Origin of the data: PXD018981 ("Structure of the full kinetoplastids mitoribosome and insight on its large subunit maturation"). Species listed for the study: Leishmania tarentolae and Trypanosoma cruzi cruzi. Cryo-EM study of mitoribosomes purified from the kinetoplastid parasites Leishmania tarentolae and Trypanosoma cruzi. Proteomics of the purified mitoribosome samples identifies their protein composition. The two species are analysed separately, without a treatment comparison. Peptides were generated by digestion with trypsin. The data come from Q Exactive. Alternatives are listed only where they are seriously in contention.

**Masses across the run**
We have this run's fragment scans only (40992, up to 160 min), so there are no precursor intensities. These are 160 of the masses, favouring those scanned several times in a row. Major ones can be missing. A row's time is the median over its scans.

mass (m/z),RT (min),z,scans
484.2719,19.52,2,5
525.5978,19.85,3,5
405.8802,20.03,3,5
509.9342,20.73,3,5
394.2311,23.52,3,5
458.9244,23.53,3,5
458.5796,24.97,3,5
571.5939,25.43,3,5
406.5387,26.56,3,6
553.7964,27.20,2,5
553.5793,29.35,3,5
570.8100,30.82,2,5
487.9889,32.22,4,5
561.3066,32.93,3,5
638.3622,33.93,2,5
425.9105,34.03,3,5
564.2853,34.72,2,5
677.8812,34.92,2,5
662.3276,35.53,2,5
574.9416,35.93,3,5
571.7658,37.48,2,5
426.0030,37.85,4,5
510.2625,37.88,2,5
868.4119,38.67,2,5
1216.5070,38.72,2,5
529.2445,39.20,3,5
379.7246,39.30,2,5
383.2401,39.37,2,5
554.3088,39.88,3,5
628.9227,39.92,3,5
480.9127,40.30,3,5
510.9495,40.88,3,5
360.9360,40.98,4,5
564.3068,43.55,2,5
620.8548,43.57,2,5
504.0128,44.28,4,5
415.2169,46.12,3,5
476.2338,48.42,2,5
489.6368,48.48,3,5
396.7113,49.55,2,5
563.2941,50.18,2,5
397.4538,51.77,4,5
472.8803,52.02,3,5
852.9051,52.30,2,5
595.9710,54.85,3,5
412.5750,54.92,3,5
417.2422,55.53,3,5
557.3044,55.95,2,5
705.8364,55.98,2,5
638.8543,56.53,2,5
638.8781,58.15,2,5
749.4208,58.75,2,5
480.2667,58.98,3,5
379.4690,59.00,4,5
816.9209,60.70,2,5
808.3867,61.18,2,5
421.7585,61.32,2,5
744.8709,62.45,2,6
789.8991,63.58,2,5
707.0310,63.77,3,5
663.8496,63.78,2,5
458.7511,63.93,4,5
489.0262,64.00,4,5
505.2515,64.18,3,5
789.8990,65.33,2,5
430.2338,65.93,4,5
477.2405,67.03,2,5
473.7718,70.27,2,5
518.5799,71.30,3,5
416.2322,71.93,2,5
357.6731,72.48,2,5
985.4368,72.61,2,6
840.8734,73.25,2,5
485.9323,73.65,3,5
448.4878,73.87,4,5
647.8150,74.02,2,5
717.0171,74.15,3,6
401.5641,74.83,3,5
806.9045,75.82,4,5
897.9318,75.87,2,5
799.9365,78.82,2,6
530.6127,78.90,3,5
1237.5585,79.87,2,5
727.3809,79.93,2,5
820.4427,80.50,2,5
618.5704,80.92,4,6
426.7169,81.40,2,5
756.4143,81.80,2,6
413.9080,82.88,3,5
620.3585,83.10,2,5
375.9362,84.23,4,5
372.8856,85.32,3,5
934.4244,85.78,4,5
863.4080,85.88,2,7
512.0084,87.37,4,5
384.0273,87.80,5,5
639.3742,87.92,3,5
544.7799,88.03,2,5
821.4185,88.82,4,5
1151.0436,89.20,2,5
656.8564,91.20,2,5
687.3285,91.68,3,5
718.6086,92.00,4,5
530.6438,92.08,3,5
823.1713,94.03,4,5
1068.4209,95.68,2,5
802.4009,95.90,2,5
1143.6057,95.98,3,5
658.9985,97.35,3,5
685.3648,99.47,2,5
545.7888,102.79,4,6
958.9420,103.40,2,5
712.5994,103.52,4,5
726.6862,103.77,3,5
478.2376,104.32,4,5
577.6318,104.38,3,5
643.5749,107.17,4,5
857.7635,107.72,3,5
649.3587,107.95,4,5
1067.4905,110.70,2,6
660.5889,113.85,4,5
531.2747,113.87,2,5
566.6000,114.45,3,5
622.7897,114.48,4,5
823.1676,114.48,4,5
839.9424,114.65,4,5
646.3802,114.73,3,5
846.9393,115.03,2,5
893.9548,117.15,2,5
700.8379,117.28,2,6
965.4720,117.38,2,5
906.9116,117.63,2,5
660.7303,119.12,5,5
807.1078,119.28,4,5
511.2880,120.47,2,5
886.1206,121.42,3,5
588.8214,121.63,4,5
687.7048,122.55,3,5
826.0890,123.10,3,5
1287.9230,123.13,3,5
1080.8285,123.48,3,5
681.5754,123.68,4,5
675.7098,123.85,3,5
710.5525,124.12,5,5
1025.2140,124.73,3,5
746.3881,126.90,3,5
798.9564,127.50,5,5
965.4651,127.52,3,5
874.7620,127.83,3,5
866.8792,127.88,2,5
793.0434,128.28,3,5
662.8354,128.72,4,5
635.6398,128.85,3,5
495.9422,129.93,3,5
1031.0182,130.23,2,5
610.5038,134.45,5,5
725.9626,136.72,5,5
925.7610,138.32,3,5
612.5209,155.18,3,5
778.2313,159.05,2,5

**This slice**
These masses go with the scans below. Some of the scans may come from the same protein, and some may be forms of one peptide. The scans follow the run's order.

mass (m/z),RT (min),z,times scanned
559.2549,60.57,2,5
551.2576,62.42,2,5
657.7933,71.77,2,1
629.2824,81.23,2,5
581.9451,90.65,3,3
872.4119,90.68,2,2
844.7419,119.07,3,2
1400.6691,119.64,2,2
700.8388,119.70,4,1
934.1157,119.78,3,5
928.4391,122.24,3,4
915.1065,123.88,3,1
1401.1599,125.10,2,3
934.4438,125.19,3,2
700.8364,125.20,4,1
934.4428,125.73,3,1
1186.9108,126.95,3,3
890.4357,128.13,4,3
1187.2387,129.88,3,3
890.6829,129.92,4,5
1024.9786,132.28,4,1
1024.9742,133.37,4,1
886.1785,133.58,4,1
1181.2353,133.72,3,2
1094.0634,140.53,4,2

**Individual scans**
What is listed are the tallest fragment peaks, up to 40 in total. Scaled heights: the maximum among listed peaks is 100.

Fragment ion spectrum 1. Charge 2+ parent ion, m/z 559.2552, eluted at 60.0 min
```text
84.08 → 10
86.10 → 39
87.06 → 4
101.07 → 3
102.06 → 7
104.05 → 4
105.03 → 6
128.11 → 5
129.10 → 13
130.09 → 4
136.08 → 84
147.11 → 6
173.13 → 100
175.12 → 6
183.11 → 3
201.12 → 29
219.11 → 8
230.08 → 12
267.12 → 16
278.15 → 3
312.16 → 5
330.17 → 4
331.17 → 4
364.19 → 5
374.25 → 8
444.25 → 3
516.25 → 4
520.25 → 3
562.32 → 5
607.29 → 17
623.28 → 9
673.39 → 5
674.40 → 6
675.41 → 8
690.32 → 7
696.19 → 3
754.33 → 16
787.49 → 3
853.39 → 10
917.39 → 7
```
Best hit: SLYM(+15.99)SGGQMK
Certainty: 0.99
Other possibilities: none
Matched peaks: 84.08 [imm(K-NH3)] | 86.10 [imm(L/I)] | 101.07 [imm(Q)] | 104.05 [imm(M)] | 129.10 [y1-H2O] | 130.09 [y1-NH3] | 136.08 [imm(Y)] | 147.11 [y1] | 173.13 [a2] | 183.11 [b2-H2O] | 201.12 [b2] | 278.15 [y2] | 364.19 [b3] | 520.25 [y5] | 607.29 [y6] | 690.32 [y7-CH4SO] | 754.33 [y7] | 853.39 [y8-CH4SO] | 917.39 [y8]

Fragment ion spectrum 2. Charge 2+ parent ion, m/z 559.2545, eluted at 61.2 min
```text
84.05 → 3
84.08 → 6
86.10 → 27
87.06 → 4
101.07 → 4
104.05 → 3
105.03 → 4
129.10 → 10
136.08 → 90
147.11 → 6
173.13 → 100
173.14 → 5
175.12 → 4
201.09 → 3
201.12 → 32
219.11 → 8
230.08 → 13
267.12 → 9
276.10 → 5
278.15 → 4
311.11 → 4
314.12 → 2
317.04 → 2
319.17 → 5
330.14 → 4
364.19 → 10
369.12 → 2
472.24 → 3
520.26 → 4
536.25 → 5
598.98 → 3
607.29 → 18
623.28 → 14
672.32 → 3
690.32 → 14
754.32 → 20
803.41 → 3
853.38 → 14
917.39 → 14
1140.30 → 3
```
The same precursor as scan 1. Recurring here: scan 1's b2, b3, y1, y2, y5, y6, y7 and y8.
Best hit: SLYM(+15.99)SGGQMK
Certainty: 0.85
Other possibilities: SLYMSGGQM(+15.99)K - 0.15
Positional isomers that this scan does not fully resolve.
Matched peaks (first sequence): 84.05 [imm(Q-NH3)] | 84.08 [imm(K-NH3)] | 86.10 [imm(L/I)] | 101.07 [imm(Q)] | 104.05 [imm(M)] | 129.10 [y1-H2O] | 136.08 [imm(Y)] | 147.11 [y1] | 173.13 [a2] | 201.12 [b2] | 278.15 [y2] | 311.11 [internal YM(+15.99)] | 330.14 [internal SGGQ] | 364.19 [b3] | 520.26 [y5] | 607.29 [y6] | 690.32 [y7-CH4SO] | 754.32 [y7] | 853.38 [y8-CH4SO] | 917.39 [y8]

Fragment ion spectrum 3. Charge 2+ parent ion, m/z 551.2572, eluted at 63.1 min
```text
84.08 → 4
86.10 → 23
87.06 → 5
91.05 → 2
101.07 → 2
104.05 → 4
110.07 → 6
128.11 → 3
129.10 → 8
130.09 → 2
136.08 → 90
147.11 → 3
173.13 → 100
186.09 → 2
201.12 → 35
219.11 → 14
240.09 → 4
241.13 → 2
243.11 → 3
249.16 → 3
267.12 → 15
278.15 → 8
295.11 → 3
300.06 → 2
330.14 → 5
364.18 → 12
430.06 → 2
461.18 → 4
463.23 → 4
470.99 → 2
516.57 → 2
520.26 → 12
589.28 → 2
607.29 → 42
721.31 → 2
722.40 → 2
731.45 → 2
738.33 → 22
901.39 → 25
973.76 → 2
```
Compared with scan 2, the neutral mass is about 15.99 Da lighter. Shared peaks include that scan's b2, b3, y1, y2, y5 and y6. Moved by the same mass: that scan's y7 to 738.33, y8 to 901.39.
Best hit: SLYMSGGQMK
Certainty: 0.99
Other possibilities: none
Matched peaks: 84.08 [imm(K-NH3)] | 86.10 [imm(L/I)] | 101.07 [imm(Q)] | 104.05 [imm(M)] | 129.10 [y1-H2O] | 130.09 [y1-NH3] | 136.08 [imm(Y)] | 147.11 [y1] | 173.13 [a2] | 186.09 [internal GQ] | 201.12 [b2] | 243.11 [internal GGQ] | 267.12 [internal YM-CO] | 278.15 [y2] | 295.11 [internal YM] | 330.14 [internal SGGQ] | 364.18 [b3] | 463.23 [y4] | 520.26 [y5] | 589.28 [y6-H2O] | 607.29 [y6] | 721.31 [y7-NH3] | 738.33 [y7] | 901.39 [y8]

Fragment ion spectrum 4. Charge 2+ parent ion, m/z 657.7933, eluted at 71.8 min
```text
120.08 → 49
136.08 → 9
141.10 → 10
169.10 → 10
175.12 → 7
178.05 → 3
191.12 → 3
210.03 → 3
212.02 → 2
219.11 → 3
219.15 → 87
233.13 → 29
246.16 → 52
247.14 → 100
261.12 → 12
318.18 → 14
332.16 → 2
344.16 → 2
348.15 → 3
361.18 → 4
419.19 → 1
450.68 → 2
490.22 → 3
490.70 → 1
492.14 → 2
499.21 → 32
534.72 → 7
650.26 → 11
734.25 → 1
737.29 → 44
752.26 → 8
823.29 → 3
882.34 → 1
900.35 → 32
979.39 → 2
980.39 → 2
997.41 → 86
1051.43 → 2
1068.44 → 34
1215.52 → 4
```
Best hit: VFAPYSC(+57.02)EDAR
Certainty: 0.99
Other possibilities: none
Matched peaks: 120.08 [imm(F)] | 136.08 [imm(Y)] | 141.10 [internal AP-CO] | 169.10 [internal AP] | 175.12 [y1] | 191.12 [internal FA-CO] | 219.11 [internal FA] | 219.15 [a2] | 233.13 [internal PY-CO] | 246.16 [y2] | 247.14 [b2] | 261.12 [internal PY] | 318.18 [b3] | 332.16 [internal APY] | 344.16 [y3-NH3] | 348.15 [internal PYS] | 361.18 [y3] | 419.19 [internal APYS] | 450.68 [y7++] | 490.22 [y4] | 492.14 [internal SC(+57.02)ED] | 499.21 [y8++] | 534.72 [y9++] | 650.26 [y5] | 737.29 [y6] | 752.26 [internal PYSC(+57.02)ED] | 882.34 [y7-H2O] | 900.35 [y7] | 979.39 [y8-H2O] | 980.39 [y8-NH3] | 997.41 [y8] | 1068.44 [y9] | 1215.52 [y10]

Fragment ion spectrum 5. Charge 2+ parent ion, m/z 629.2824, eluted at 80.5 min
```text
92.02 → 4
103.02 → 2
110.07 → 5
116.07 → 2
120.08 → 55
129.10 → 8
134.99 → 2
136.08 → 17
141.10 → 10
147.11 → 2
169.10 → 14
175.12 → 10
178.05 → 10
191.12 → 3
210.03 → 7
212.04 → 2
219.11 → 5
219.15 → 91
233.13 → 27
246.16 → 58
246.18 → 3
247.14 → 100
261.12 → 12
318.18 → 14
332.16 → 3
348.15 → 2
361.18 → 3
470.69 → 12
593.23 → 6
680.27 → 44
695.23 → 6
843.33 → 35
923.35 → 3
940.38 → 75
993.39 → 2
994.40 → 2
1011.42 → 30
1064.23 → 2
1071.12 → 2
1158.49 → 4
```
Against scan 4, this peptide measures about 57.02 Da lighter. The peaks in common include that scan's b2, b3, y1, y2 and y3. Shifted by that mass, divided by the ion's charge: that scan's y5 to 593.23, y6 to 680.27, y7 to 843.33, y8 to 940.38, y8++ to 470.69.
Best hit: VFAPYSCEDAR
Certainty: 0.99
Other possibilities: none
Matched peaks: 120.08 [imm(F)] | 136.08 [imm(Y)] | 141.10 [internal AP-CO] | 169.10 [internal AP] | 175.12 [y1] | 191.12 [internal FA-CO] | 219.11 [internal FA] | 219.15 [a2] | 233.13 [internal PY-CO] | 246.16 [y2] | 247.14 [b2] | 261.12 [internal PY] | 318.18 [b3] | 332.16 [internal APY] | 348.15 [internal PYS] | 361.18 [y3] | 470.69 [y8++] | 593.23 [y5] | 680.27 [y6] | 695.23 [internal PYSCED] | 843.33 [y7] | 923.35 [y8-NH3] | 940.38 [y8] | 994.40 [b9-H2O] | 1011.42 [y9] | 1158.49 [y10]

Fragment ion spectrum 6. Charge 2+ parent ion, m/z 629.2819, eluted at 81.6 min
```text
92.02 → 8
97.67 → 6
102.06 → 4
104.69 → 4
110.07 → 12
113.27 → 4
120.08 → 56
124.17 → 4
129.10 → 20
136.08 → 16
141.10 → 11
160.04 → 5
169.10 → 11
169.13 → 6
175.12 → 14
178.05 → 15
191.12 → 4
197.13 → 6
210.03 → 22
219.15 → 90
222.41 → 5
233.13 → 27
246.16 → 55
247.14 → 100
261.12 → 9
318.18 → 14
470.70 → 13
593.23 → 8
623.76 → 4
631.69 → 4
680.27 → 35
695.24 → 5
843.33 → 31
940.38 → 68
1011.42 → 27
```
Same precursor as scan 5. The peaks in common include that scan's y1, y2, y5, y6, y7, y8, y8++ and y9.
Best hit: VFAPYSCEDAR
Certainty: 0.99
Other possibilities: none
Matched peaks: 102.06 [imm(E)] | 120.08 [imm(F)] | 136.08 [imm(Y)] | 141.10 [internal AP-CO] | 169.10 [internal AP] | 175.12 [y1] | 219.15 [a2] | 233.13 [internal PY-CO] | 246.16 [y2] | 247.14 [b2] | 261.12 [internal PY] | 318.18 [b3] | 470.70 [y8++] | 593.23 [y5] | 680.27 [y6] | 695.24 [internal PYSCED] | 843.33 [y7] | 940.38 [y8] | 1011.42 [y9]

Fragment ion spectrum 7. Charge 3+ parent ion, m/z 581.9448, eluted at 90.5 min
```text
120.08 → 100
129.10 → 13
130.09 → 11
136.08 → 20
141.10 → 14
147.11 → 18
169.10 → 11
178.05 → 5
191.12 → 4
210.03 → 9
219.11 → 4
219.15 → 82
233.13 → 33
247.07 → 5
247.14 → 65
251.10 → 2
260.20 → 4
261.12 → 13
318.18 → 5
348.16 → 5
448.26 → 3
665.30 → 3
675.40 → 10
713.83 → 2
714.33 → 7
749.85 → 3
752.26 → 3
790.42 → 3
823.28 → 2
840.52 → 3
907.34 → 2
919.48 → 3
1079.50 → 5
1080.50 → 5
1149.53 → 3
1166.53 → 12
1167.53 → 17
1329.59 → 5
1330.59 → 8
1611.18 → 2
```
Compared with scan 4, the neutral mass is about 429.24 Da heavier. Shared peaks include scan 4's b2 and b3. Shifted by that mass: that scan's y2 to 675.40 (y6 here), y3 to 790.42 (y7 here), y5 to 1079.50 (y9 here), y6 to 1166.53 (y10 here), y7 to 1329.59 (y11 here).
Best hit: VFAPYSC(+57.02)EDARGMIK
Certainty: 0.99
Other possibilities: none
Matched peaks: 120.08 [imm(F)] | 129.10 [y1-H2O] | 130.09 [y1-NH3] | 136.08 [imm(Y)] | 141.10 [internal AP-CO] | 147.11 [y1] | 169.10 [internal AP] | 191.12 [internal FA-CO] | 219.11 [internal FA] | 219.15 [a2] | 233.13 [internal PY-CO] | 247.14 [b2] | 251.10 [internal YS] | 260.20 [y2] | 261.12 [internal PY] | 318.18 [b3] | 348.16 [internal PYS] | 448.26 [y4] | 665.30 [y11++] | 675.40 [y6] | 713.83 [y12++] | 752.26 [internal PYSC(+57.02)ED] | 790.42 [y7] | 1079.50 [y9] | 1080.50 [y9 iso1] | 1166.53 [y10] | 1329.59 [y11]

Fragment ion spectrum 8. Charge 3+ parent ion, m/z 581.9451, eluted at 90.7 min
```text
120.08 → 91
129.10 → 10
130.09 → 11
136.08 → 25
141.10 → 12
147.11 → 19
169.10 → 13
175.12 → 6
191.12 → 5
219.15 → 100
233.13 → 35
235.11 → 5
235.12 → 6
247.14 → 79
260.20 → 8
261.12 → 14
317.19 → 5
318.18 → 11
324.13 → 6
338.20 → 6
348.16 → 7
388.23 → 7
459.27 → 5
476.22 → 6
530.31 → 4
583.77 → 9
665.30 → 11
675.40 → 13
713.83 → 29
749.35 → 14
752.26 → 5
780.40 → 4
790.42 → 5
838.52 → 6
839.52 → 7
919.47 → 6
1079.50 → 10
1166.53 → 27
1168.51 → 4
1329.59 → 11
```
Same precursor as scan 7 and at about the same time. The peaks in common include scan 7's y2, y6, y7, y9, y10, y11, y11++ and y12++.
Best hit: VFAPYSC(+57.02)EDARGMIK
Certainty: 0.99
Other possibilities: none
Matched peaks: 120.08 [imm(F)] | 129.10 [y1-H2O] | 130.09 [y1-NH3] | 136.08 [imm(Y)] | 141.10 [internal AP-CO] | 147.11 [y1] | 169.10 [internal AP] | 219.15 [a2] | 233.13 [internal PY-CO] | 247.14 [b2] | 260.20 [y2] | 261.12 [internal PY] | 318.18 [b3] | 338.20 [y6++] | 348.16 [internal PYS] | 476.22 [y12+++] | 583.77 [y10++] | 665.30 [y11++] | 675.40 [y6] | 713.83 [y12++] | 749.35 [y13++] | 752.26 [internal PYSC(+57.02)ED] | 790.42 [y7] | 919.47 [y8] | 1079.50 [y9] | 1166.53 [y10] | 1329.59 [y11]
Probably co-isolated: DFVHGGSIAYPHMQGSGGAHDSYAAAAAR (5+, m/z 581.07): 175.12 [y1] | 317.19 [y3] | 388.23 [y4] | 459.27 [y5] | 530.31 [y6] | 780.40 [y8]

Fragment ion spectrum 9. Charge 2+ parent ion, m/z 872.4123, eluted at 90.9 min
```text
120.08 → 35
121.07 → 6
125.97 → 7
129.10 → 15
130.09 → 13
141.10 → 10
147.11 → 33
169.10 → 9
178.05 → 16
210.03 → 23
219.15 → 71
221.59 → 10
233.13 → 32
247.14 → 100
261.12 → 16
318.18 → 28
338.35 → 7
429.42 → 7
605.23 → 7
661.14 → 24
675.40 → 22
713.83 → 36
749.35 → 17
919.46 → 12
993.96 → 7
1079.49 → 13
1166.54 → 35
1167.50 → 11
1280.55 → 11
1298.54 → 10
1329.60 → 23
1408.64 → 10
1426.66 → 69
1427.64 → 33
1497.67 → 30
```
The same neutral mass as scan 7, in a different charge state and at about the same time. The peaks in common include scan 7's b2, b3, y1, y6, y9, y10, y11 and y12++.
Best hit: VFAPYSC(+57.02)EDARGMIK
Certainty: 0.99
Other possibilities: none
Matched peaks: 120.08 [imm(F)] | 129.10 [y1-H2O] | 130.09 [y1-NH3] | 141.10 [internal AP-CO] | 147.11 [y1] | 169.10 [internal AP] | 219.15 [a2] | 233.13 [internal PY-CO] | 247.14 [b2] | 261.12 [internal PY] | 318.18 [b3] | 675.40 [y6] | 713.83 [y12++] | 749.35 [y13++] | 919.46 [y8] | 1079.49 [y9] | 1166.54 [y10] | 1329.60 [y11] | 1408.64 [y12-H2O] | 1426.66 [y12] | 1497.67 [y13]

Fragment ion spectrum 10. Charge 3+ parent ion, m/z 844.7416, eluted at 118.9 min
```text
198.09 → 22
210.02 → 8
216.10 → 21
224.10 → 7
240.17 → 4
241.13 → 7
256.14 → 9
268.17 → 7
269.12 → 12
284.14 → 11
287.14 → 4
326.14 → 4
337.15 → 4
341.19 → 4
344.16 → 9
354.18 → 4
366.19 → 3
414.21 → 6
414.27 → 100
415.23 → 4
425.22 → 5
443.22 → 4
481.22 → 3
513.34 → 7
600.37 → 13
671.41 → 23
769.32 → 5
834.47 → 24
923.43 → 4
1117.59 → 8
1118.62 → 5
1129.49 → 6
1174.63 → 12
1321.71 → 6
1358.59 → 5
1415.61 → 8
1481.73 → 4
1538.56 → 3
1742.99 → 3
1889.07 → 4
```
Best hit: GASAGVGAQHSQC(+57.02)FGPWYASVPGLK
Certainty: 0.99
Other possibilities: none
Matched peaks: 198.09 [b3-H2O] | 216.10 [b3] | 256.14 [internal PW-CO] | 268.17 [internal PGL] | 269.12 [b4-H2O] | 284.14 [internal PW] | 287.14 [b4] | 326.14 [b5-H2O] | 344.16 [b5] | 414.27 [y4] | 415.23 [a6] | 425.22 [b6-H2O] | 443.22 [b6] | 513.34 [y5] | 600.37 [y6] | 671.41 [y7] | 834.47 [y8] | 923.43 [b11] | 1117.59 [y10] | 1174.63 [y11] | 1321.71 [y12] | 1358.59 [b14] | 1415.61 [b15] | 1481.73 [y13]

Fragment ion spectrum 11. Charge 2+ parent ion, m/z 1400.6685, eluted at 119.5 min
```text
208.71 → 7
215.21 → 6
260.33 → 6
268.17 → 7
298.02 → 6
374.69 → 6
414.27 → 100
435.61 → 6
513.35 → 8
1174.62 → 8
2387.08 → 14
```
Compared with scan 10, this peptide measures about 268.12 Da heavier. The peaks in common include scan 10's y4, y5 and y11.
Best hit: GPNGASAGVGAQHSQC(+57.02)FGPWYASVPGLK
Certainty: 0.60
Other possibilities: none
Matched peaks: 268.17 [internal PGL] | 414.27 [y4] | 513.35 [y5] | 1174.62 [y11] | 2387.08 [b24]

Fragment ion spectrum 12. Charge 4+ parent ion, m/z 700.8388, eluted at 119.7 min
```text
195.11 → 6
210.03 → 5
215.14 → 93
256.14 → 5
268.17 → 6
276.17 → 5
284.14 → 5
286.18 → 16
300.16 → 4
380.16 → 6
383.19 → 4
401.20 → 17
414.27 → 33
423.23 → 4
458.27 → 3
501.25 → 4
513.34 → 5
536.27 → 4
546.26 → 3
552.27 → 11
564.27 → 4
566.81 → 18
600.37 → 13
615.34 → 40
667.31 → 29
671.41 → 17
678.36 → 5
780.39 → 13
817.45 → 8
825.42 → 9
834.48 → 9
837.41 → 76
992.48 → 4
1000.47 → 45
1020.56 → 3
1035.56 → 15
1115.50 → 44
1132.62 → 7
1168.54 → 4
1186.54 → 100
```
Against scan 10, the neutral mass is about 268.12 Da heavier. Recurring here: scan 10's y4, y5, y6, y7 and y8.
Best hit: GPNGASAGVGAQHSQC(+57.02)FGPWYASVPGLK
Certainty: 0.60
Other possibilities: none
Matched peaks: 380.16 [b5-NH3] | 414.27 [y4] | 513.34 [y5] | 600.37 [y6] | 671.41 [y7] | 817.45 [y8-NH3] | 834.48 [y8] | 1020.56 [y9]
Probably co-isolated: TLADYGIDEFTR (2+, m/z 700.84): 215.14 [b2] | 276.17 [y2] | 286.18 [b3] | 401.20 [b4] | 423.23 [y3] | 564.27 [b5] | 667.31 [y5] | 780.39 [y6] | 837.41 [y7] | 1000.47 [y8] | 1115.50 [y9] | 1186.54 [y10]

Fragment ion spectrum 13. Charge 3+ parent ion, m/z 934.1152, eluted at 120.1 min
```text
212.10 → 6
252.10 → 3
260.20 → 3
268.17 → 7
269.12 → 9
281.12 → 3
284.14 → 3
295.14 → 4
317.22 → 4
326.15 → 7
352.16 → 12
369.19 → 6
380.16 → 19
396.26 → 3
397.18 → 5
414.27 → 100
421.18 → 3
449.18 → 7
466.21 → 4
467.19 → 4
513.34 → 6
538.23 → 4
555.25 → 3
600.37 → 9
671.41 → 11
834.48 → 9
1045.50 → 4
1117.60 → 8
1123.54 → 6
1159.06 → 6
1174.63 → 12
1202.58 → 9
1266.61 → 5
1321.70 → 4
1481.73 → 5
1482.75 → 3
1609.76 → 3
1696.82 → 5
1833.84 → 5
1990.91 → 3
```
Compared with scan 10, this peptide measures about 268.12 Da heavier. Shared peaks include scan 10's y5, y6, y7, y8, y10, y11, y12 and y13. Shifted by that mass: scan 10's b4 to 555.25 (b7 here).
Best hit: GPNGASAGVGAQHSQC(+57.02)FGPWYASVPGLK
Certainty: 0.99
Other possibilities: none
Matched peaks: 212.10 [internal PN] | 252.10 [b3-NH3] | 260.20 [y2] | 268.17 [internal PGL] | 269.12 [b3] | 284.14 [internal PW] | 317.22 [y3] | 326.15 [b4] | 369.19 [a5] | 380.16 [b5-NH3] | 396.26 [y4-H2O] | 397.18 [b5] | 414.27 [y4] | 466.21 [b6-H2O] | 467.19 [b6-NH3] | 513.34 [y5] | 538.23 [b7-NH3] | 555.25 [b7] | 600.37 [y6] | 671.41 [y7] | 834.48 [y8] | 1045.50 [y19++] | 1117.60 [y10] | 1123.54 [y21++] | 1159.06 [y22++] | 1174.63 [y11] | 1202.58 [y23++] | 1266.61 [y25++] | 1321.70 [y12] | 1481.73 [y13] | 1609.76 [y14] | 1696.82 [y15]

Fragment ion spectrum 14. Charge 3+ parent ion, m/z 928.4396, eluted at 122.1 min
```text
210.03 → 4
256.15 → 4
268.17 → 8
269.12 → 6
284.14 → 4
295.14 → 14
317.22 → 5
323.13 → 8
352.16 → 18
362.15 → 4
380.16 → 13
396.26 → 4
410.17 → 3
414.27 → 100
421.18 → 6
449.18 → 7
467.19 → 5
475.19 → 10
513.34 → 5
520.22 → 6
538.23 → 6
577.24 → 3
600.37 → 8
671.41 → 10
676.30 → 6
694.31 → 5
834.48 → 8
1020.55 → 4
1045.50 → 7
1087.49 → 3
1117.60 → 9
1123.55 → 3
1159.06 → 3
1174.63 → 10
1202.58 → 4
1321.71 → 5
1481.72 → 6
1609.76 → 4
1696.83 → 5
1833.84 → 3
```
Best hit: GPN(-17.03)GASAGVGAQHSQC(+57.02)FGPWYASVPGLK
Certainty: 0.50
Other possibilities: none
Matched peaks: 256.15 [internal PW-CO] | 268.17 [internal PGL] | 284.14 [internal PW] | 317.22 [y3] | 323.13 [internal PN(-17.03)GA] | 352.16 [a5] | 362.15 [b5-H2O] | 380.16 [b5] | 396.26 [y4-H2O] | 410.17 [internal PN(-17.03)GAS] | 414.27 [y4] | 449.18 [b6-H2O] | 467.19 [b6] | 513.34 [y5] | 520.22 [b7-H2O] | 538.23 [b7] | 577.24 [b8-H2O] | 600.37 [y6] | 671.41 [y7] | 676.30 [b9-H2O] | 694.31 [b9] | 834.48 [y8] | 1020.55 [y9] | 1045.50 [y19++] | 1087.49 [b13] | 1117.60 [y10] | 1123.55 [y21++] | 1159.06 [y22++] | 1174.63 [y11] | 1202.58 [y23++] | 1321.71 [y12] | 1481.72 [y13] | 1696.83 [y15]

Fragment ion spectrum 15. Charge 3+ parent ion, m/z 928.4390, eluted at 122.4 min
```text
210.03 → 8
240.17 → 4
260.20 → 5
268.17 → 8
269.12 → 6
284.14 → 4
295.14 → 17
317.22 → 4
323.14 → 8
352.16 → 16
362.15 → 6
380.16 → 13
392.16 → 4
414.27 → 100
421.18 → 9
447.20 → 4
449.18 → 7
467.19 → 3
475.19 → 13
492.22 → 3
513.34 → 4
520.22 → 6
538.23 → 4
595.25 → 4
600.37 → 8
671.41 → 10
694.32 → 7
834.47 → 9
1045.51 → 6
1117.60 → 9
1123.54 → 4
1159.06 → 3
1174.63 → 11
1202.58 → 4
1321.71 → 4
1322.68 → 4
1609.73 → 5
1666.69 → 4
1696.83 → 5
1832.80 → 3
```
Best hit: GPN(-17.03)GASAGVGAQHSQC(+57.02)FGPWYASVPGLK
Certainty: 0.50
Other possibilities: none
Matched peaks: 260.20 [y2] | 268.17 [internal PGL] | 284.14 [internal PW] | 317.22 [y3] | 323.14 [internal PN(-17.03)GA] | 352.16 [a5] | 362.15 [b5-H2O] | 380.16 [b5] | 414.27 [y4] | 447.20 [internal PWY] | 449.18 [b6-H2O] | 467.19 [b6] | 513.34 [y5] | 520.22 [b7-H2O] | 538.23 [b7] | 595.25 [b8] | 600.37 [y6] | 671.41 [y7] | 694.32 [b9] | 834.47 [y8] | 1045.51 [y19++] | 1117.60 [y10] | 1123.54 [y21++] | 1159.06 [y22++] | 1174.63 [y11] | 1202.58 [y23++] | 1321.71 [y12] | 1666.69 [b18] | 1696.83 [y15]

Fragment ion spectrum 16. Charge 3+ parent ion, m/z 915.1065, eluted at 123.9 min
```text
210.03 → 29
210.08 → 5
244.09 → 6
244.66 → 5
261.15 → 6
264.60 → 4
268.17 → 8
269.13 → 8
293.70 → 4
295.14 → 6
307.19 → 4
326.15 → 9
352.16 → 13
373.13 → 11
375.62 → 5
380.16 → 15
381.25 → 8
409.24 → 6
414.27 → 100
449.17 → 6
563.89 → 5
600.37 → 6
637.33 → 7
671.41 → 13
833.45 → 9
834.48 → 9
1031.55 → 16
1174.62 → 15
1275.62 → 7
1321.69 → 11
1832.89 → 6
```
Relative to scan 13, this peptide measures about 57.03 Da lighter. Recurring here: that scan's y4, y6, y7, y8, y11 and y12. Shifted by that mass: that scan's b4 to 269.13 (b3 here).
Best hit: PNGASAGVGAQHSQC(+57.02)FGPWYASVPGLK
Certainty: 0.90
Other possibilities: none
Matched peaks: 268.17 [internal PGL] | 269.13 [b3] | 414.27 [y4] | 600.37 [y6] | 671.41 [y7] | 834.48 [y8] | 1174.62 [y11] | 1321.69 [y12]

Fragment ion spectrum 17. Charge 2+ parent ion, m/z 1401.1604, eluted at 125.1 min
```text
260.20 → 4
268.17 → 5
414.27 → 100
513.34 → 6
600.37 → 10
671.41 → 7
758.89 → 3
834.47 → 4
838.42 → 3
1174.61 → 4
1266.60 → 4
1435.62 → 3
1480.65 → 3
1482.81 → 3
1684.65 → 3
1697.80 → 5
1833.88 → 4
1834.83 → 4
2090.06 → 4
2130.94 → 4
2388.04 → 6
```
Compared with scan 13, the neutral mass is about 0.98 Da heavier. Shared peaks include that scan's y2, y4, y5, y6, y7, y8, y11 and y25++.
Best hit: GPN(+0.98)GASAGVGAQHSQC(+57.02)FGPWYASVPGLK
Certainty: 0.85
Other possibilities: none
Matched peaks: 260.20 [y2] | 268.17 [internal PGL] | 414.27 [y4] | 513.34 [y5] | 600.37 [y6] | 671.41 [y7] | 834.47 [y8] | 1174.61 [y11] | 1266.60 [y25++] | 1480.65 [b16] | 1833.88 [y16] | 2130.94 [b21] | 2388.04 [b24]

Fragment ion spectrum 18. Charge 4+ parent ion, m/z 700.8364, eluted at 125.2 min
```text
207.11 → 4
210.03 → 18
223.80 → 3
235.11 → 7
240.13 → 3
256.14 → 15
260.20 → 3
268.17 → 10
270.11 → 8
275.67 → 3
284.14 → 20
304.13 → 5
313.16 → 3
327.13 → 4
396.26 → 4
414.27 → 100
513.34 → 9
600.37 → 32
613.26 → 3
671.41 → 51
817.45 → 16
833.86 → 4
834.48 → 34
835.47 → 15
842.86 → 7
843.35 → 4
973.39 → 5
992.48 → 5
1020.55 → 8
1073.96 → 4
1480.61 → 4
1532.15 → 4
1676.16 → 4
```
Same neutral mass as scan 13, in a different charge state, but 5 min later. Recurring here: scan 13's y2, y4, y5, y6, y7 and y8.
Best hit: GPNGASAGVGAQHSQC(+57.02)FGPWYASVPGLK
Certainty: 0.90
Other possibilities: none
Matched peaks: 207.11 [internal YA-CO] | 235.11 [internal YA] | 256.14 [internal PW-CO] | 260.20 [y2] | 268.17 [internal PGL] | 284.14 [internal PW] | 396.26 [y4-H2O] | 414.27 [y4] | 513.34 [y5] | 600.37 [y6] | 671.41 [y7] | 817.45 [y8-NH3] | 833.86 [b18-NH3++] | 834.48 [y8] | 1020.55 [y9]

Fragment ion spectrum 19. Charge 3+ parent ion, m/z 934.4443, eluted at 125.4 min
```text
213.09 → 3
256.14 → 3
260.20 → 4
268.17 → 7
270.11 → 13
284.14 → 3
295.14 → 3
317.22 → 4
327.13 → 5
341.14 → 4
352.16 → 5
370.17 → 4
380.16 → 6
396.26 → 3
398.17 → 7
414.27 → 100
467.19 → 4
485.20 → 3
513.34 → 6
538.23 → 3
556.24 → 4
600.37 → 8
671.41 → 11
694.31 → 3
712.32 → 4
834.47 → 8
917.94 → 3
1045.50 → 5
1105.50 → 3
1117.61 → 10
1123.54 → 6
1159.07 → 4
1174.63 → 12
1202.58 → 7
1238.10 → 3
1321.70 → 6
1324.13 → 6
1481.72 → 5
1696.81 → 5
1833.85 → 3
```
Same neutral mass as scan 17, in a different charge state and at about the same time. Recurring here: scan 17's y2, y4, y5, y6, y7, y8 and y11.
Best hit: GPN(+0.98)GASAGVGAQHSQC(+57.02)FGPWYASVPGLK
Certainty: 0.98
Other possibilities: none
Matched peaks: 213.09 [internal PN(+0.98)] | 256.14 [internal PW-CO] | 260.20 [y2] | 268.17 [internal PGL] | 270.11 [b3] | 284.14 [internal PW] | 317.22 [y3] | 327.13 [b4] | 341.14 [internal PN(+0.98)GA] | 370.17 [a5] | 380.16 [b5-H2O] | 396.26 [y4-H2O] | 398.17 [b5] | 414.27 [y4] | 467.19 [b6-H2O] | 485.20 [b6] | 513.34 [y5] | 538.23 [b7-H2O] | 556.24 [b7] | 600.37 [y6] | 671.41 [y7] | 694.31 [b9-H2O] | 712.32 [b9] | 834.47 [y8] | 1045.50 [y19++] | 1105.50 [b13] | 1117.61 [y10] | 1123.54 [y21++] | 1159.07 [y22++] | 1174.63 [y11] | 1202.58 [y23++] | 1238.10 [y24++] | 1321.70 [y12] | 1324.13 [y26++] | 1481.72 [y13] | 1696.81 [y15]

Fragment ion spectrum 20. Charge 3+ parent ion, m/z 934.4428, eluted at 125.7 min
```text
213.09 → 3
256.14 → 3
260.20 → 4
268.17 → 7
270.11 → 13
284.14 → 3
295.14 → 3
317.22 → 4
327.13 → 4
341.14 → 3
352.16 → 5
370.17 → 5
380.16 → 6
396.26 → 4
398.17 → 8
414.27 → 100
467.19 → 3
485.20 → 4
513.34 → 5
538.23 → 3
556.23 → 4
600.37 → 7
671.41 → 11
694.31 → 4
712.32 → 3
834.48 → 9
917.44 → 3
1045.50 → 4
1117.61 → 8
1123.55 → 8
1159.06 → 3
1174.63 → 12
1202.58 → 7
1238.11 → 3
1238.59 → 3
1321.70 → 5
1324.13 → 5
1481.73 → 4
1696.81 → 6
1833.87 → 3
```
The same neutral mass as scan 17, in a different charge state. The peaks in common include that scan's y2, y4, y5, y6, y7, y8, y11 and y16.
Best hit: GPN(+0.98)GASAGVGAQHSQC(+57.02)FGPWYASVPGLK
Certainty: 0.98
Other possibilities: none
Matched peaks: 213.09 [internal PN(+0.98)] | 256.14 [internal PW-CO] | 260.20 [y2] | 268.17 [internal PGL] | 270.11 [b3] | 284.14 [internal PW] | 317.22 [y3] | 327.13 [b4] | 341.14 [internal PN(+0.98)GA] | 370.17 [a5] | 380.16 [b5-H2O] | 396.26 [y4-H2O] | 398.17 [b5] | 414.27 [y4] | 467.19 [b6-H2O] | 485.20 [b6] | 513.34 [y5] | 538.23 [b7-H2O] | 556.23 [b7] | 600.37 [y6] | 671.41 [y7] | 694.31 [b9-H2O] | 712.32 [b9] | 834.48 [y8] | 917.44 [y16++] | 1045.50 [y19++] | 1117.61 [y10] | 1123.55 [y21++] | 1159.06 [y22++] | 1174.63 [y11] | 1202.58 [y23++] | 1238.11 [y24++] | 1321.70 [y12] | 1324.13 [y26++] | 1481.73 [y13] | 1696.81 [y15] | 1833.87 [y16]

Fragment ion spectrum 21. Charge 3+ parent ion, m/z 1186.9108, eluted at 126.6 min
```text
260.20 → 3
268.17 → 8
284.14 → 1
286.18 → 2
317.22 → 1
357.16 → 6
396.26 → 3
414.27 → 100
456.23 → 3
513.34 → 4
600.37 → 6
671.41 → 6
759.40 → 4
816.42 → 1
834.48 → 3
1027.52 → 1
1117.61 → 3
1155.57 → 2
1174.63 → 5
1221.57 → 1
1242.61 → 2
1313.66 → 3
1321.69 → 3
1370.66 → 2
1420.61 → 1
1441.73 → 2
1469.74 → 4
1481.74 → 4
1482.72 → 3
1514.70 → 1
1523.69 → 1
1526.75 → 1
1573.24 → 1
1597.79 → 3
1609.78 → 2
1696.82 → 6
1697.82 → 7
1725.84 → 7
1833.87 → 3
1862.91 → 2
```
Relative to scan 13, the neutral mass is about 758.39 Da heavier. The peaks in common include that scan's y7, y8, y10, y11, y12, y13, y14 and y15. Moved by the same mass: scan 13's b3 to 1027.52 (b9 here), b5 to 1155.57 (b11 here), b7 to 1313.66 (b13 here).
Best hit: C(+57.02)PVVFRGPNGASAGVGAQHSQC(+57.02)FGPWYASVPGLK
Certainty: 0.99
Other possibilities: none
Matched peaks: 260.20 [y2] | 268.17 [internal PGL] | 284.14 [internal PW] | 317.22 [y3] | 357.16 [b3] | 396.26 [y4-H2O] | 414.27 [y4] | 456.23 [b4] | 513.34 [y5] | 600.37 [y6] | 671.41 [y7] | 759.40 [b6] | 816.42 [b7] | 834.48 [y8] | 1027.52 [b9] | 1117.61 [y10] | 1155.57 [b11] | 1174.63 [y11] | 1221.57 [b24++] | 1242.61 [b12] | 1313.66 [b13] | 1321.69 [y12] | 1370.66 [b14] | 1441.73 [a15] | 1469.74 [b15] | 1481.74 [y13] | 1514.70 [b29-H2O++] | 1523.69 [b29++] | 1526.75 [b16] | 1573.24 [b30++] | 1597.79 [b17] | 1609.78 [y14] | 1696.82 [y15] | 1697.82 [b33-H2O++] | 1725.84 [b18] | 1833.87 [y16] | 1862.91 [b19]

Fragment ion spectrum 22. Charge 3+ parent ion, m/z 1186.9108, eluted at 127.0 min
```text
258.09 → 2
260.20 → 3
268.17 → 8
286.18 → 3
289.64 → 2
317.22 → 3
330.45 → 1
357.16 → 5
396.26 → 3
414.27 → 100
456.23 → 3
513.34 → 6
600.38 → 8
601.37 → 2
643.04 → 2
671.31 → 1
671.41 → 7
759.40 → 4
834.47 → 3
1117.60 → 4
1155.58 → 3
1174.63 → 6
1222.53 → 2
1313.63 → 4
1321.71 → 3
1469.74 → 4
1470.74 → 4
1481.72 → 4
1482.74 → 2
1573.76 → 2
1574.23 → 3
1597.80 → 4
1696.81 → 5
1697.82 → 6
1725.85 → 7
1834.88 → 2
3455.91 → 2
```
The same precursor as scan 21 and at about the same time. Recurring here: scan 21's y6, y7, y8, y10, y11, y12, y13 and y15.
Best hit: C(+57.02)PVVFRGPNGASAGVGAQHSQC(+57.02)FGPWYASVPGLK
Certainty: 0.99
Other possibilities: none
Matched peaks: 258.09 [b2] | 260.20 [y2] | 268.17 [internal PGL] | 317.22 [y3] | 357.16 [b3] | 396.26 [y4-H2O] | 414.27 [y4] | 456.23 [b4] | 513.34 [y5] | 600.38 [y6] | 671.41 [y7] | 759.40 [b6] | 834.47 [y8] | 1117.60 [y10] | 1155.58 [b11] | 1174.63 [y11] | 1313.63 [b13] | 1321.71 [y12] | 1469.74 [b15] | 1470.74 [b15 iso1] | 1481.72 [y13] | 1597.80 [b17] | 1696.81 [y15] | 1697.82 [b33-H2O++] | 1725.85 [b18]

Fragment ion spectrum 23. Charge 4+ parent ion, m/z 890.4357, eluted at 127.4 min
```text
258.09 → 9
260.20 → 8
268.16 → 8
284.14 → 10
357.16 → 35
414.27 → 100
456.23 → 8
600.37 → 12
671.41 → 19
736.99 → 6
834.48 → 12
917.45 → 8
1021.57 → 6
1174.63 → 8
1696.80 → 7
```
Same neutral mass as scan 21, at another charge. Shared peaks include scan 21's b4, y2, y4, y6, y7, y8, y11 and y15.
Best hit: C(+57.02)PVVFRGPNGASAGVGAQHSQC(+57.02)FGPWYASVPGLK
Certainty: 0.90
Other possibilities: none
Matched peaks: 258.09 [b2] | 260.20 [y2] | 268.16 [internal PGL] | 284.14 [internal PW] | 357.16 [b3] | 414.27 [y4] | 456.23 [b4] | 600.37 [y6] | 671.41 [y7] | 834.48 [y8] | 917.45 [y16++] | 1174.63 [y11] | 1696.80 [y15]

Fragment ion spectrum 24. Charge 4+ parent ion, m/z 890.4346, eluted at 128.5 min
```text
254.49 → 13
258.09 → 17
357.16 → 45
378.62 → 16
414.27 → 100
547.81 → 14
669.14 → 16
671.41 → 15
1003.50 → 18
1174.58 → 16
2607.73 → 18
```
Same neutral mass as scan 21, at another charge, but 2 min later. The peaks in common include that scan's b3, y4 and y7.
Best hit: C(+57.02)PVVFRGPNGASAGVGAQHSQC(+57.02)FGPWYASVPGLK
Certainty: 0.60
Other possibilities: none
Matched peaks: 258.09 [b2] | 357.16 [b3] | 414.27 [y4] | 671.41 [y7]

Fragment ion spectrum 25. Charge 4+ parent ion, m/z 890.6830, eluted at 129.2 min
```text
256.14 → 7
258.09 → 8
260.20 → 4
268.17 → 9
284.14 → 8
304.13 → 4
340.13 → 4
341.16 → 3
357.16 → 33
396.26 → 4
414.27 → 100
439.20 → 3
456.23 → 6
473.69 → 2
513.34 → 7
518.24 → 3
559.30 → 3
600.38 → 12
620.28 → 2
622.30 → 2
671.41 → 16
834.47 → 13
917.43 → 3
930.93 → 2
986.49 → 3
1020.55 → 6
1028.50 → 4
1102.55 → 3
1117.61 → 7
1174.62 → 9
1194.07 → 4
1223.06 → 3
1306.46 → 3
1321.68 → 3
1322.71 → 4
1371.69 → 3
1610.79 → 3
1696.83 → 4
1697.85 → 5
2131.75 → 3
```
Relative to scan 23, the neutral mass is about 0.99 Da heavier. The peaks in common include scan 23's y2, y4, y6, y7, y8, y11, y15 and y16++.
Best hit: C(+57.02)PVVFRGPN(+0.98)GASAGVGAQHSQC(+57.02)FGPWYASVPGLK
Certainty: 0.90
Other possibilities: none
Matched peaks: 256.14 [internal PW-CO] | 258.09 [b2] | 260.20 [y2] | 268.17 [internal PGL] | 284.14 [internal PW] | 341.16 [internal GPW] | 357.16 [b3] | 396.26 [y4-H2O] | 414.27 [y4] | 456.23 [b4] | 513.34 [y5] | 518.24 [internal PWYA] | 559.30 [y10++] | 600.38 [y6] | 622.30 [b12++] | 671.41 [y7] | 834.47 [y8] | 917.43 [y16++] | 986.49 [y29+++] | 1020.55 [y9] | 1028.50 [b9] | 1117.61 [y10] | 1174.62 [y11] | 1194.07 [y23-NH3++] | 1321.68 [y12] | 1696.83 [y15] | 1697.85 [y15 iso1]

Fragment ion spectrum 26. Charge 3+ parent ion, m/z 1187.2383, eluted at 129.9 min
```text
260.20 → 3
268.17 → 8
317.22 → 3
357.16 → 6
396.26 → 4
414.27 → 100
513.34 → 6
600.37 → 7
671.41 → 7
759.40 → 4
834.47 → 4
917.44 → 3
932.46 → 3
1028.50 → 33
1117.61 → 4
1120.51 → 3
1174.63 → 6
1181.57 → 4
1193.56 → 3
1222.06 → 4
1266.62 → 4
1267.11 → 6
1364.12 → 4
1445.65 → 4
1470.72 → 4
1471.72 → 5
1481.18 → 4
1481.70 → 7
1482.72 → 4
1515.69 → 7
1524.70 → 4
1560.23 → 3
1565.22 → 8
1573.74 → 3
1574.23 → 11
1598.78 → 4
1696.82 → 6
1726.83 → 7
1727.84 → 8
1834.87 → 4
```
Same neutral mass as scan 25, in a different charge state. The peaks in common include that scan's y5, y6, y7, y8, y10, y11, y15 and y16++.
Best hit: C(+57.02)PVVFRGPN(+0.98)GASAGVGAQHSQC(+57.02)FGPWYASVPGLK
Certainty: 0.98
Other possibilities: none
Matched peaks: 260.20 [y2] | 268.17 [internal PGL] | 317.22 [y3] | 357.16 [b3] | 396.26 [y4-H2O] | 414.27 [y4] | 513.34 [y5] | 600.37 [y6] | 671.41 [y7] | 759.40 [b6] | 834.47 [y8] | 917.44 [y16++] | 932.46 [b19++] | 1028.50 [b9] | 1117.61 [y10] | 1174.63 [y11] | 1181.57 [p-NH3+++] | 1193.56 [b23++] | 1222.06 [b24++] | 1266.62 [y25++] | 1267.11 [y25++ iso1] | 1470.72 [b15] | 1471.72 [b15 iso1] | 1515.69 [b29-NH3++] | 1565.22 [b30-NH3++] | 1598.78 [b17] | 1696.82 [y15] | 1726.83 [b18] | 1727.84 [b18 iso1]

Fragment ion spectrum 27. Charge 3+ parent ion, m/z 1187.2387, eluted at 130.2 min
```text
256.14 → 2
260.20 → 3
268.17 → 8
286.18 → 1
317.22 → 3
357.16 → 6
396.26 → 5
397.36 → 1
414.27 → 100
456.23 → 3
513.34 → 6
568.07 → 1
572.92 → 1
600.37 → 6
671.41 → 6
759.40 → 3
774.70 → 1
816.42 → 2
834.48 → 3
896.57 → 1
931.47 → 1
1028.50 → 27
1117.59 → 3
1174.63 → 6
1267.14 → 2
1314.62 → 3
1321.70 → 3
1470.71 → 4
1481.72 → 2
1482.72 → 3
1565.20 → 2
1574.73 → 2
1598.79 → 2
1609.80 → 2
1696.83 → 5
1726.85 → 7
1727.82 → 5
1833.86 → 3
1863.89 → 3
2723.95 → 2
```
Same precursor as scan 26 and at about the same time. Recurring here: that scan's y4, y5, y6, y7, y8, y10, y11 and y15.
Best hit: C(+57.02)PVVFRGPN(+0.98)GASAGVGAQHSQC(+57.02)FGPWYASVPGLK
Certainty: 0.98
Other possibilities: none
Matched peaks: 260.20 [y2] | 268.17 [internal PGL] | 317.22 [y3] | 357.16 [b3] | 396.26 [y4-H2O] | 414.27 [y4] | 456.23 [b4] | 513.34 [y5] | 600.37 [y6] | 671.41 [y7] | 759.40 [b6] | 816.42 [b7] | 834.48 [y8] | 1028.50 [b9] | 1117.59 [y10] | 1174.63 [y11] | 1314.62 [b13] | 1321.70 [y12] | 1470.71 [b15] | 1481.72 [y13] | 1482.72 [y13 iso1] | 1565.20 [b30-NH3++] | 1598.79 [b17] | 1609.80 [y14] | 1696.83 [y15] | 1726.85 [b18] | 1833.86 [y16] | 1863.89 [b19]

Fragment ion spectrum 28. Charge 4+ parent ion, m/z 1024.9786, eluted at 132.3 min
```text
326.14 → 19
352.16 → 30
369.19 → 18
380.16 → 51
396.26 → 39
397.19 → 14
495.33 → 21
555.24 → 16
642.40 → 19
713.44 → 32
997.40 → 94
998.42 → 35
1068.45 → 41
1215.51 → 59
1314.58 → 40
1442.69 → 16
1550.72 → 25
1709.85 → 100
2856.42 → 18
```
Best hit: GPNGASAGVGAQHSQC(+57.02)FGPWYASVPGLKVFAPYSC(+57.02)EDAR with an M+1 precursor
Certainty: 0.60
Other possibilities: none
Matched peaks: 326.14 [b4] | 369.19 [a5] | 380.16 [b5-NH3] | 396.26 [internal PGLK] | 397.19 [b5] | 495.33 [internal PGLKV] | 555.24 [b7] | 642.40 [internal PGLKVF] | 997.40 [y8] | 1068.45 [y9] | 1215.51 [y10] | 1314.58 [y11] | 1442.69 [y12] | 1709.85 [y15]

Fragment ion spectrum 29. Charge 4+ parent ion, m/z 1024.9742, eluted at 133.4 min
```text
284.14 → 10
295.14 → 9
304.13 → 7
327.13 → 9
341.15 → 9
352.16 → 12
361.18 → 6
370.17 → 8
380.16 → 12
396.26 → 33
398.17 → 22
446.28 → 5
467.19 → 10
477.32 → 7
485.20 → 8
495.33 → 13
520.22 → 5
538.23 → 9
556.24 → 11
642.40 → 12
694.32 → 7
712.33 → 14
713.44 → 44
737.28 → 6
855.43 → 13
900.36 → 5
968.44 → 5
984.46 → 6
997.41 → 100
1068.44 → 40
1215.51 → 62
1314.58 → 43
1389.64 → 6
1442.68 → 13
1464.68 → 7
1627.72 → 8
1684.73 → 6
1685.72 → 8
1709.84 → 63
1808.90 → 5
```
Against scan 19, the neutral mass is about 1295.56 Da heavier. Shared peaks include that scan's b4, b5, b6, b7 and b9. Moved by the same mass: scan 19's y4 to 1709.84 (y15 here), y5 to 1808.90 (y16 here).
Best hit: GPN(+0.98)GASAGVGAQHSQC(+57.02)FGPWYASVPGLKVFAPYSC(+57.02)EDAR
Certainty: 0.85
Other possibilities: none
Matched peaks: 284.14 [internal PW] | 327.13 [b4] | 361.18 [y3] | 370.17 [a5] | 380.16 [b5-H2O] | 396.26 [internal PGLK] | 398.17 [b5] | 446.28 [internal KVFA] | 467.19 [b6-H2O] | 485.20 [b6] | 495.33 [internal PGLKV] | 538.23 [b7-H2O] | 556.24 [b7] | 642.40 [internal PGLKVF] | 694.32 [b9-H2O] | 712.33 [b9] | 737.28 [y6] | 855.43 [y15++] | 900.36 [y7] | 968.44 [b12] | 997.41 [y8] | 1068.44 [y9] | 1215.51 [y10] | 1314.58 [y11] | 1442.68 [y12] | 1684.73 [b18] | 1709.84 [y15] | 1808.90 [y16]

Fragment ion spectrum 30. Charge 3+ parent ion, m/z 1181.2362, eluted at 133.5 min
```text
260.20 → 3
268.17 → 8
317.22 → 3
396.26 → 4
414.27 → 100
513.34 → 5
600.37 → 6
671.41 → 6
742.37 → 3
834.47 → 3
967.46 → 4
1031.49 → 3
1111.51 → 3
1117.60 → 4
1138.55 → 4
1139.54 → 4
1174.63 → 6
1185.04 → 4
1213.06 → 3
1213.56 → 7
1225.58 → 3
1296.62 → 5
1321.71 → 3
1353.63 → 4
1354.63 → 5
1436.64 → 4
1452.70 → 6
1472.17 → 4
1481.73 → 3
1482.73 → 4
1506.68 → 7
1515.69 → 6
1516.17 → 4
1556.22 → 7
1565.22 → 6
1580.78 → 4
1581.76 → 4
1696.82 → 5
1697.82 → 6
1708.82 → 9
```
Relative to scan 21, the neutral mass is about 17.02 Da lighter. Shared peaks include scan 21's y5, y6, y7, y8, y10, y11, y13 and y15. Moved by the same mass: that scan's b6 to 742.37, b11 to 1138.55, b12 to 1225.58, b13 to 1296.62, b14 to 1353.63.
Best hit: C(+39.99)PVVFRGPNGASAGVGAQHSQC(+57.02)FGPWYASVPGLK
Certainty: 0.65
Other possibilities: none
Matched peaks: 260.20 [y2] | 268.17 [internal PGL] | 317.22 [y3] | 396.26 [y4-H2O] | 414.27 [y4] | 513.34 [y5] | 600.37 [y6] | 671.41 [y7] | 742.37 [b6] | 834.47 [y8] | 1117.60 [y10] | 1138.55 [b11] | 1139.54 [b11 iso1] | 1174.63 [y11] | 1213.06 [b24++] | 1213.56 [b24++ iso1] | 1225.58 [b12] | 1296.62 [b13] | 1353.63 [b14] | 1354.63 [b14 iso1] | 1452.70 [b15] | 1481.73 [y13] | 1482.73 [y13 iso1] | 1506.68 [b29-NH3++] | 1556.22 [b30-NH3++] | 1696.82 [y15] | 1697.82 [y15 iso1] | 1708.82 [b18]

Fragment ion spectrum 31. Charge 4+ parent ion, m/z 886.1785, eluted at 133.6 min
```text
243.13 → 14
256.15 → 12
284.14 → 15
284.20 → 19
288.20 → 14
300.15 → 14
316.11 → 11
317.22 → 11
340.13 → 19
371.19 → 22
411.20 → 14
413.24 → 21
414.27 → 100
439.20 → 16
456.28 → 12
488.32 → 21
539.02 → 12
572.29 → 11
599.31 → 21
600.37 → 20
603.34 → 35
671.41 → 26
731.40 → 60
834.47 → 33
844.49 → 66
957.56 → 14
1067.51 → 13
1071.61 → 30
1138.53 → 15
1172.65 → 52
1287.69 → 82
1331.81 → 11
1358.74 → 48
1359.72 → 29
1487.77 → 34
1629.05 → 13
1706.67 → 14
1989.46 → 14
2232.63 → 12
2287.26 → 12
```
Best hit: C(+39.99)PVVFRGPNGASAGVGAQHSQC(+57.02)FGPWYASVPGLK
Certainty: 0.40
Other possibilities: none
Matched peaks: 317.22 [y3] | 340.13 [b3] | 411.20 [a4] | 414.27 [y4] | 439.20 [b4] | 600.37 [y6] | 671.41 [y7] | 834.47 [y8] | 1067.51 [b10]

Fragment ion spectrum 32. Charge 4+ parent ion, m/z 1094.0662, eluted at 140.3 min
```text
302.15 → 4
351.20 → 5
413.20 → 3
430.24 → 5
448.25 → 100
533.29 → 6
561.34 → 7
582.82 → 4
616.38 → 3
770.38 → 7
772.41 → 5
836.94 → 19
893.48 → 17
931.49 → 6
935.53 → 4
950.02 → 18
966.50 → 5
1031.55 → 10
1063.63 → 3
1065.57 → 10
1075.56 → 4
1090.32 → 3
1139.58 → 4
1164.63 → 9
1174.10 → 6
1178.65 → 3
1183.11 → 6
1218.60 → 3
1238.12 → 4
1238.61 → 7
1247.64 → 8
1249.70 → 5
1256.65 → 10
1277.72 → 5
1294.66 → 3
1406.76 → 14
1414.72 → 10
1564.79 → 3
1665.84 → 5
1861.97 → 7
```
Best hit: AAIRDENPVVVLEHELLYSESFPVTDEAADKNFLIPFGK
Certainty: 0.99
Other possibilities: none
Matched peaks: 302.15 [internal PFG] | 351.20 [y3] | 413.20 [internal PVTD] | 430.24 [y4-H2O] | 448.25 [y4] | 533.29 [b10++] | 561.34 [y5] | 582.82 [b11++] | 770.38 [b7] | 772.41 [b14++] | 836.94 [b15++] | 893.48 [b16++] | 931.49 [y17++] | 935.53 [y8] | 950.02 [b17++] | 966.50 [b9] | 1031.55 [b18++] | 1063.63 [y9] | 1065.57 [b10] | 1139.58 [b20++] | 1164.63 [b11] | 1174.10 [b21-H2O++] | 1178.65 [y10] | 1183.11 [b21++] | 1247.64 [b22-H2O++] | 1249.70 [y11] | 1256.65 [b22++] | 1277.72 [b12] | 1406.76 [b13] | 1564.79 [y14] | 1665.84 [y15] | 1861.97 [y17]

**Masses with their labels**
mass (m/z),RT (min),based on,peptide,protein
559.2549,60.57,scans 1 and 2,SLYM(+15.99)SGGQMK,Pyruvate dehydrogenase E1 component subunit beta (A0A640KP99)
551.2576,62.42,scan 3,SLYMSGGQMK,Pyruvate dehydrogenase E1 component subunit beta (A0A640KP99)
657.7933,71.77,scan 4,VFAPYSC(+57.02)EDAR,Pyruvate dehydrogenase E1 component subunit beta (A0A640KP99)
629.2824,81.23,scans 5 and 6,VFAPYSCEDAR,Pyruvate dehydrogenase E1 component subunit beta (A0A640KP99)
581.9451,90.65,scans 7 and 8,VFAPYSC(+57.02)EDARGMIK,Pyruvate dehydrogenase E1 component subunit beta (A0A640KP99)
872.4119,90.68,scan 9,VFAPYSC(+57.02)EDARGMIK,Pyruvate dehydrogenase E1 component subunit beta (A0A640KP99)
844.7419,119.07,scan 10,GASAGVGAQHSQC(+57.02)FGPWYASVPGLK,Pyruvate dehydrogenase E1 component subunit beta (A0A640KP99)
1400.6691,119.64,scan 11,GPNGASAGVGAQHSQC(+57.02)FGPWYASVPGLK (uncertain),"Pyruvate dehydrogenase E1 component subunit beta (A0A640KP99), if the peptide is right"
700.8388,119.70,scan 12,GPNGASAGVGAQHSQC(+57.02)FGPWYASVPGLK (uncertain),"Pyruvate dehydrogenase E1 component subunit beta (A0A640KP99), if the peptide is right"
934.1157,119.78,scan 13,GPNGASAGVGAQHSQC(+57.02)FGPWYASVPGLK,Pyruvate dehydrogenase E1 component subunit beta (A0A640KP99)
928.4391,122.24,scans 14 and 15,GPN(-17.03)GASAGVGAQHSQC(+57.02)FGPWYASVPGLK (only a guess),"Pyruvate dehydrogenase E1 component subunit beta (A0A640KP99), if the peptide is right"
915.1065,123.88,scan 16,PNGASAGVGAQHSQC(+57.02)FGPWYASVPGLK,Pyruvate dehydrogenase E1 component subunit beta (A0A640KP99)
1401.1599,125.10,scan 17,GPN(+0.98)GASAGVGAQHSQC(+57.02)FGPWYASVPGLK,Pyruvate dehydrogenase E1 component subunit beta (A0A640KP99)
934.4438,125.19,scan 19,GPN(+0.98)GASAGVGAQHSQC(+57.02)FGPWYASVPGLK,Pyruvate dehydrogenase E1 component subunit beta (A0A640KP99)
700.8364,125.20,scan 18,GPNGASAGVGAQHSQC(+57.02)FGPWYASVPGLK,Pyruvate dehydrogenase E1 component subunit beta (A0A640KP99)
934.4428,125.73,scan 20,GPN(+0.98)GASAGVGAQHSQC(+57.02)FGPWYASVPGLK,Pyruvate dehydrogenase E1 component subunit beta (A0A640KP99)
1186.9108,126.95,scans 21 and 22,C(+57.02)PVVFRGPNGASAGVGAQHSQC(+57.02)FGPWYASVPGLK,Pyruvate dehydrogenase E1 component subunit beta (A0A640KP99)
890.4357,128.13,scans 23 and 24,C(+57.02)PVVFRGPNGASAGVGAQHSQC(+57.02)FGPWYASVPGLK,Pyruvate dehydrogenase E1 component subunit beta (A0A640KP99)
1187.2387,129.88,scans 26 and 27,C(+57.02)PVVFRGPN(+0.98)GASAGVGAQHSQC(+57.02)FGPWYASVPGLK,Pyruvate dehydrogenase E1 component subunit beta (A0A640KP99)
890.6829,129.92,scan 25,C(+57.02)PVVFRGPN(+0.98)GASAGVGAQHSQC(+57.02)FGPWYASVPGLK,Pyruvate dehydrogenase E1 component subunit beta (A0A640KP99)
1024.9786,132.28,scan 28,GPNGASAGVGAQHSQC(+57.02)FGPWYASVPGLKVFAPYSC(+57.02)EDAR with an M+1 precursor (uncertain),"Pyruvate dehydrogenase E1 component subunit beta (A0A640KP99), if the peptide is right"
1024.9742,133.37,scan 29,GPN(+0.98)GASAGVGAQHSQC(+57.02)FGPWYASVPGLKVFAPYSC(+57.02)EDAR,Pyruvate dehydrogenase E1 component subunit beta (A0A640KP99)
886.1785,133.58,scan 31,C(+39.99)PVVFRGPNGASAGVGAQHSQC(+57.02)FGPWYASVPGLK (only a guess),"Pyruvate dehydrogenase E1 component subunit beta (A0A640KP99), if the peptide is right"
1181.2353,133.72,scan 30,C(+39.99)PVVFRGPNGASAGVGAQHSQC(+57.02)FGPWYASVPGLK (uncertain),"Pyruvate dehydrogenase E1 component subunit beta (A0A640KP99), if the peptide is right"
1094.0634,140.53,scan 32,AAIRDENPVVVLEHELLYSESFPVTDEAADKNFLIPFGK,Pyruvate dehydrogenase E1 component subunit beta (A0A640KP99)

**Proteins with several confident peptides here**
- Scans 1, 2, 3, 4, 5, 6, 7, 8, 9, 10, 13, 16, 17, 18, 19, 20, 21, 22, 23, 25, 26, 27, 29 and 32: 9 peptides of Pyruvate dehydrogenase E1 component subunit beta (LtaPh_2518000, A0A640KP99). These scans cover residues 122-219 of its 350 residues. Scans 11, 12, 14, 15, 24, 28, 30 and 31 may belong here too.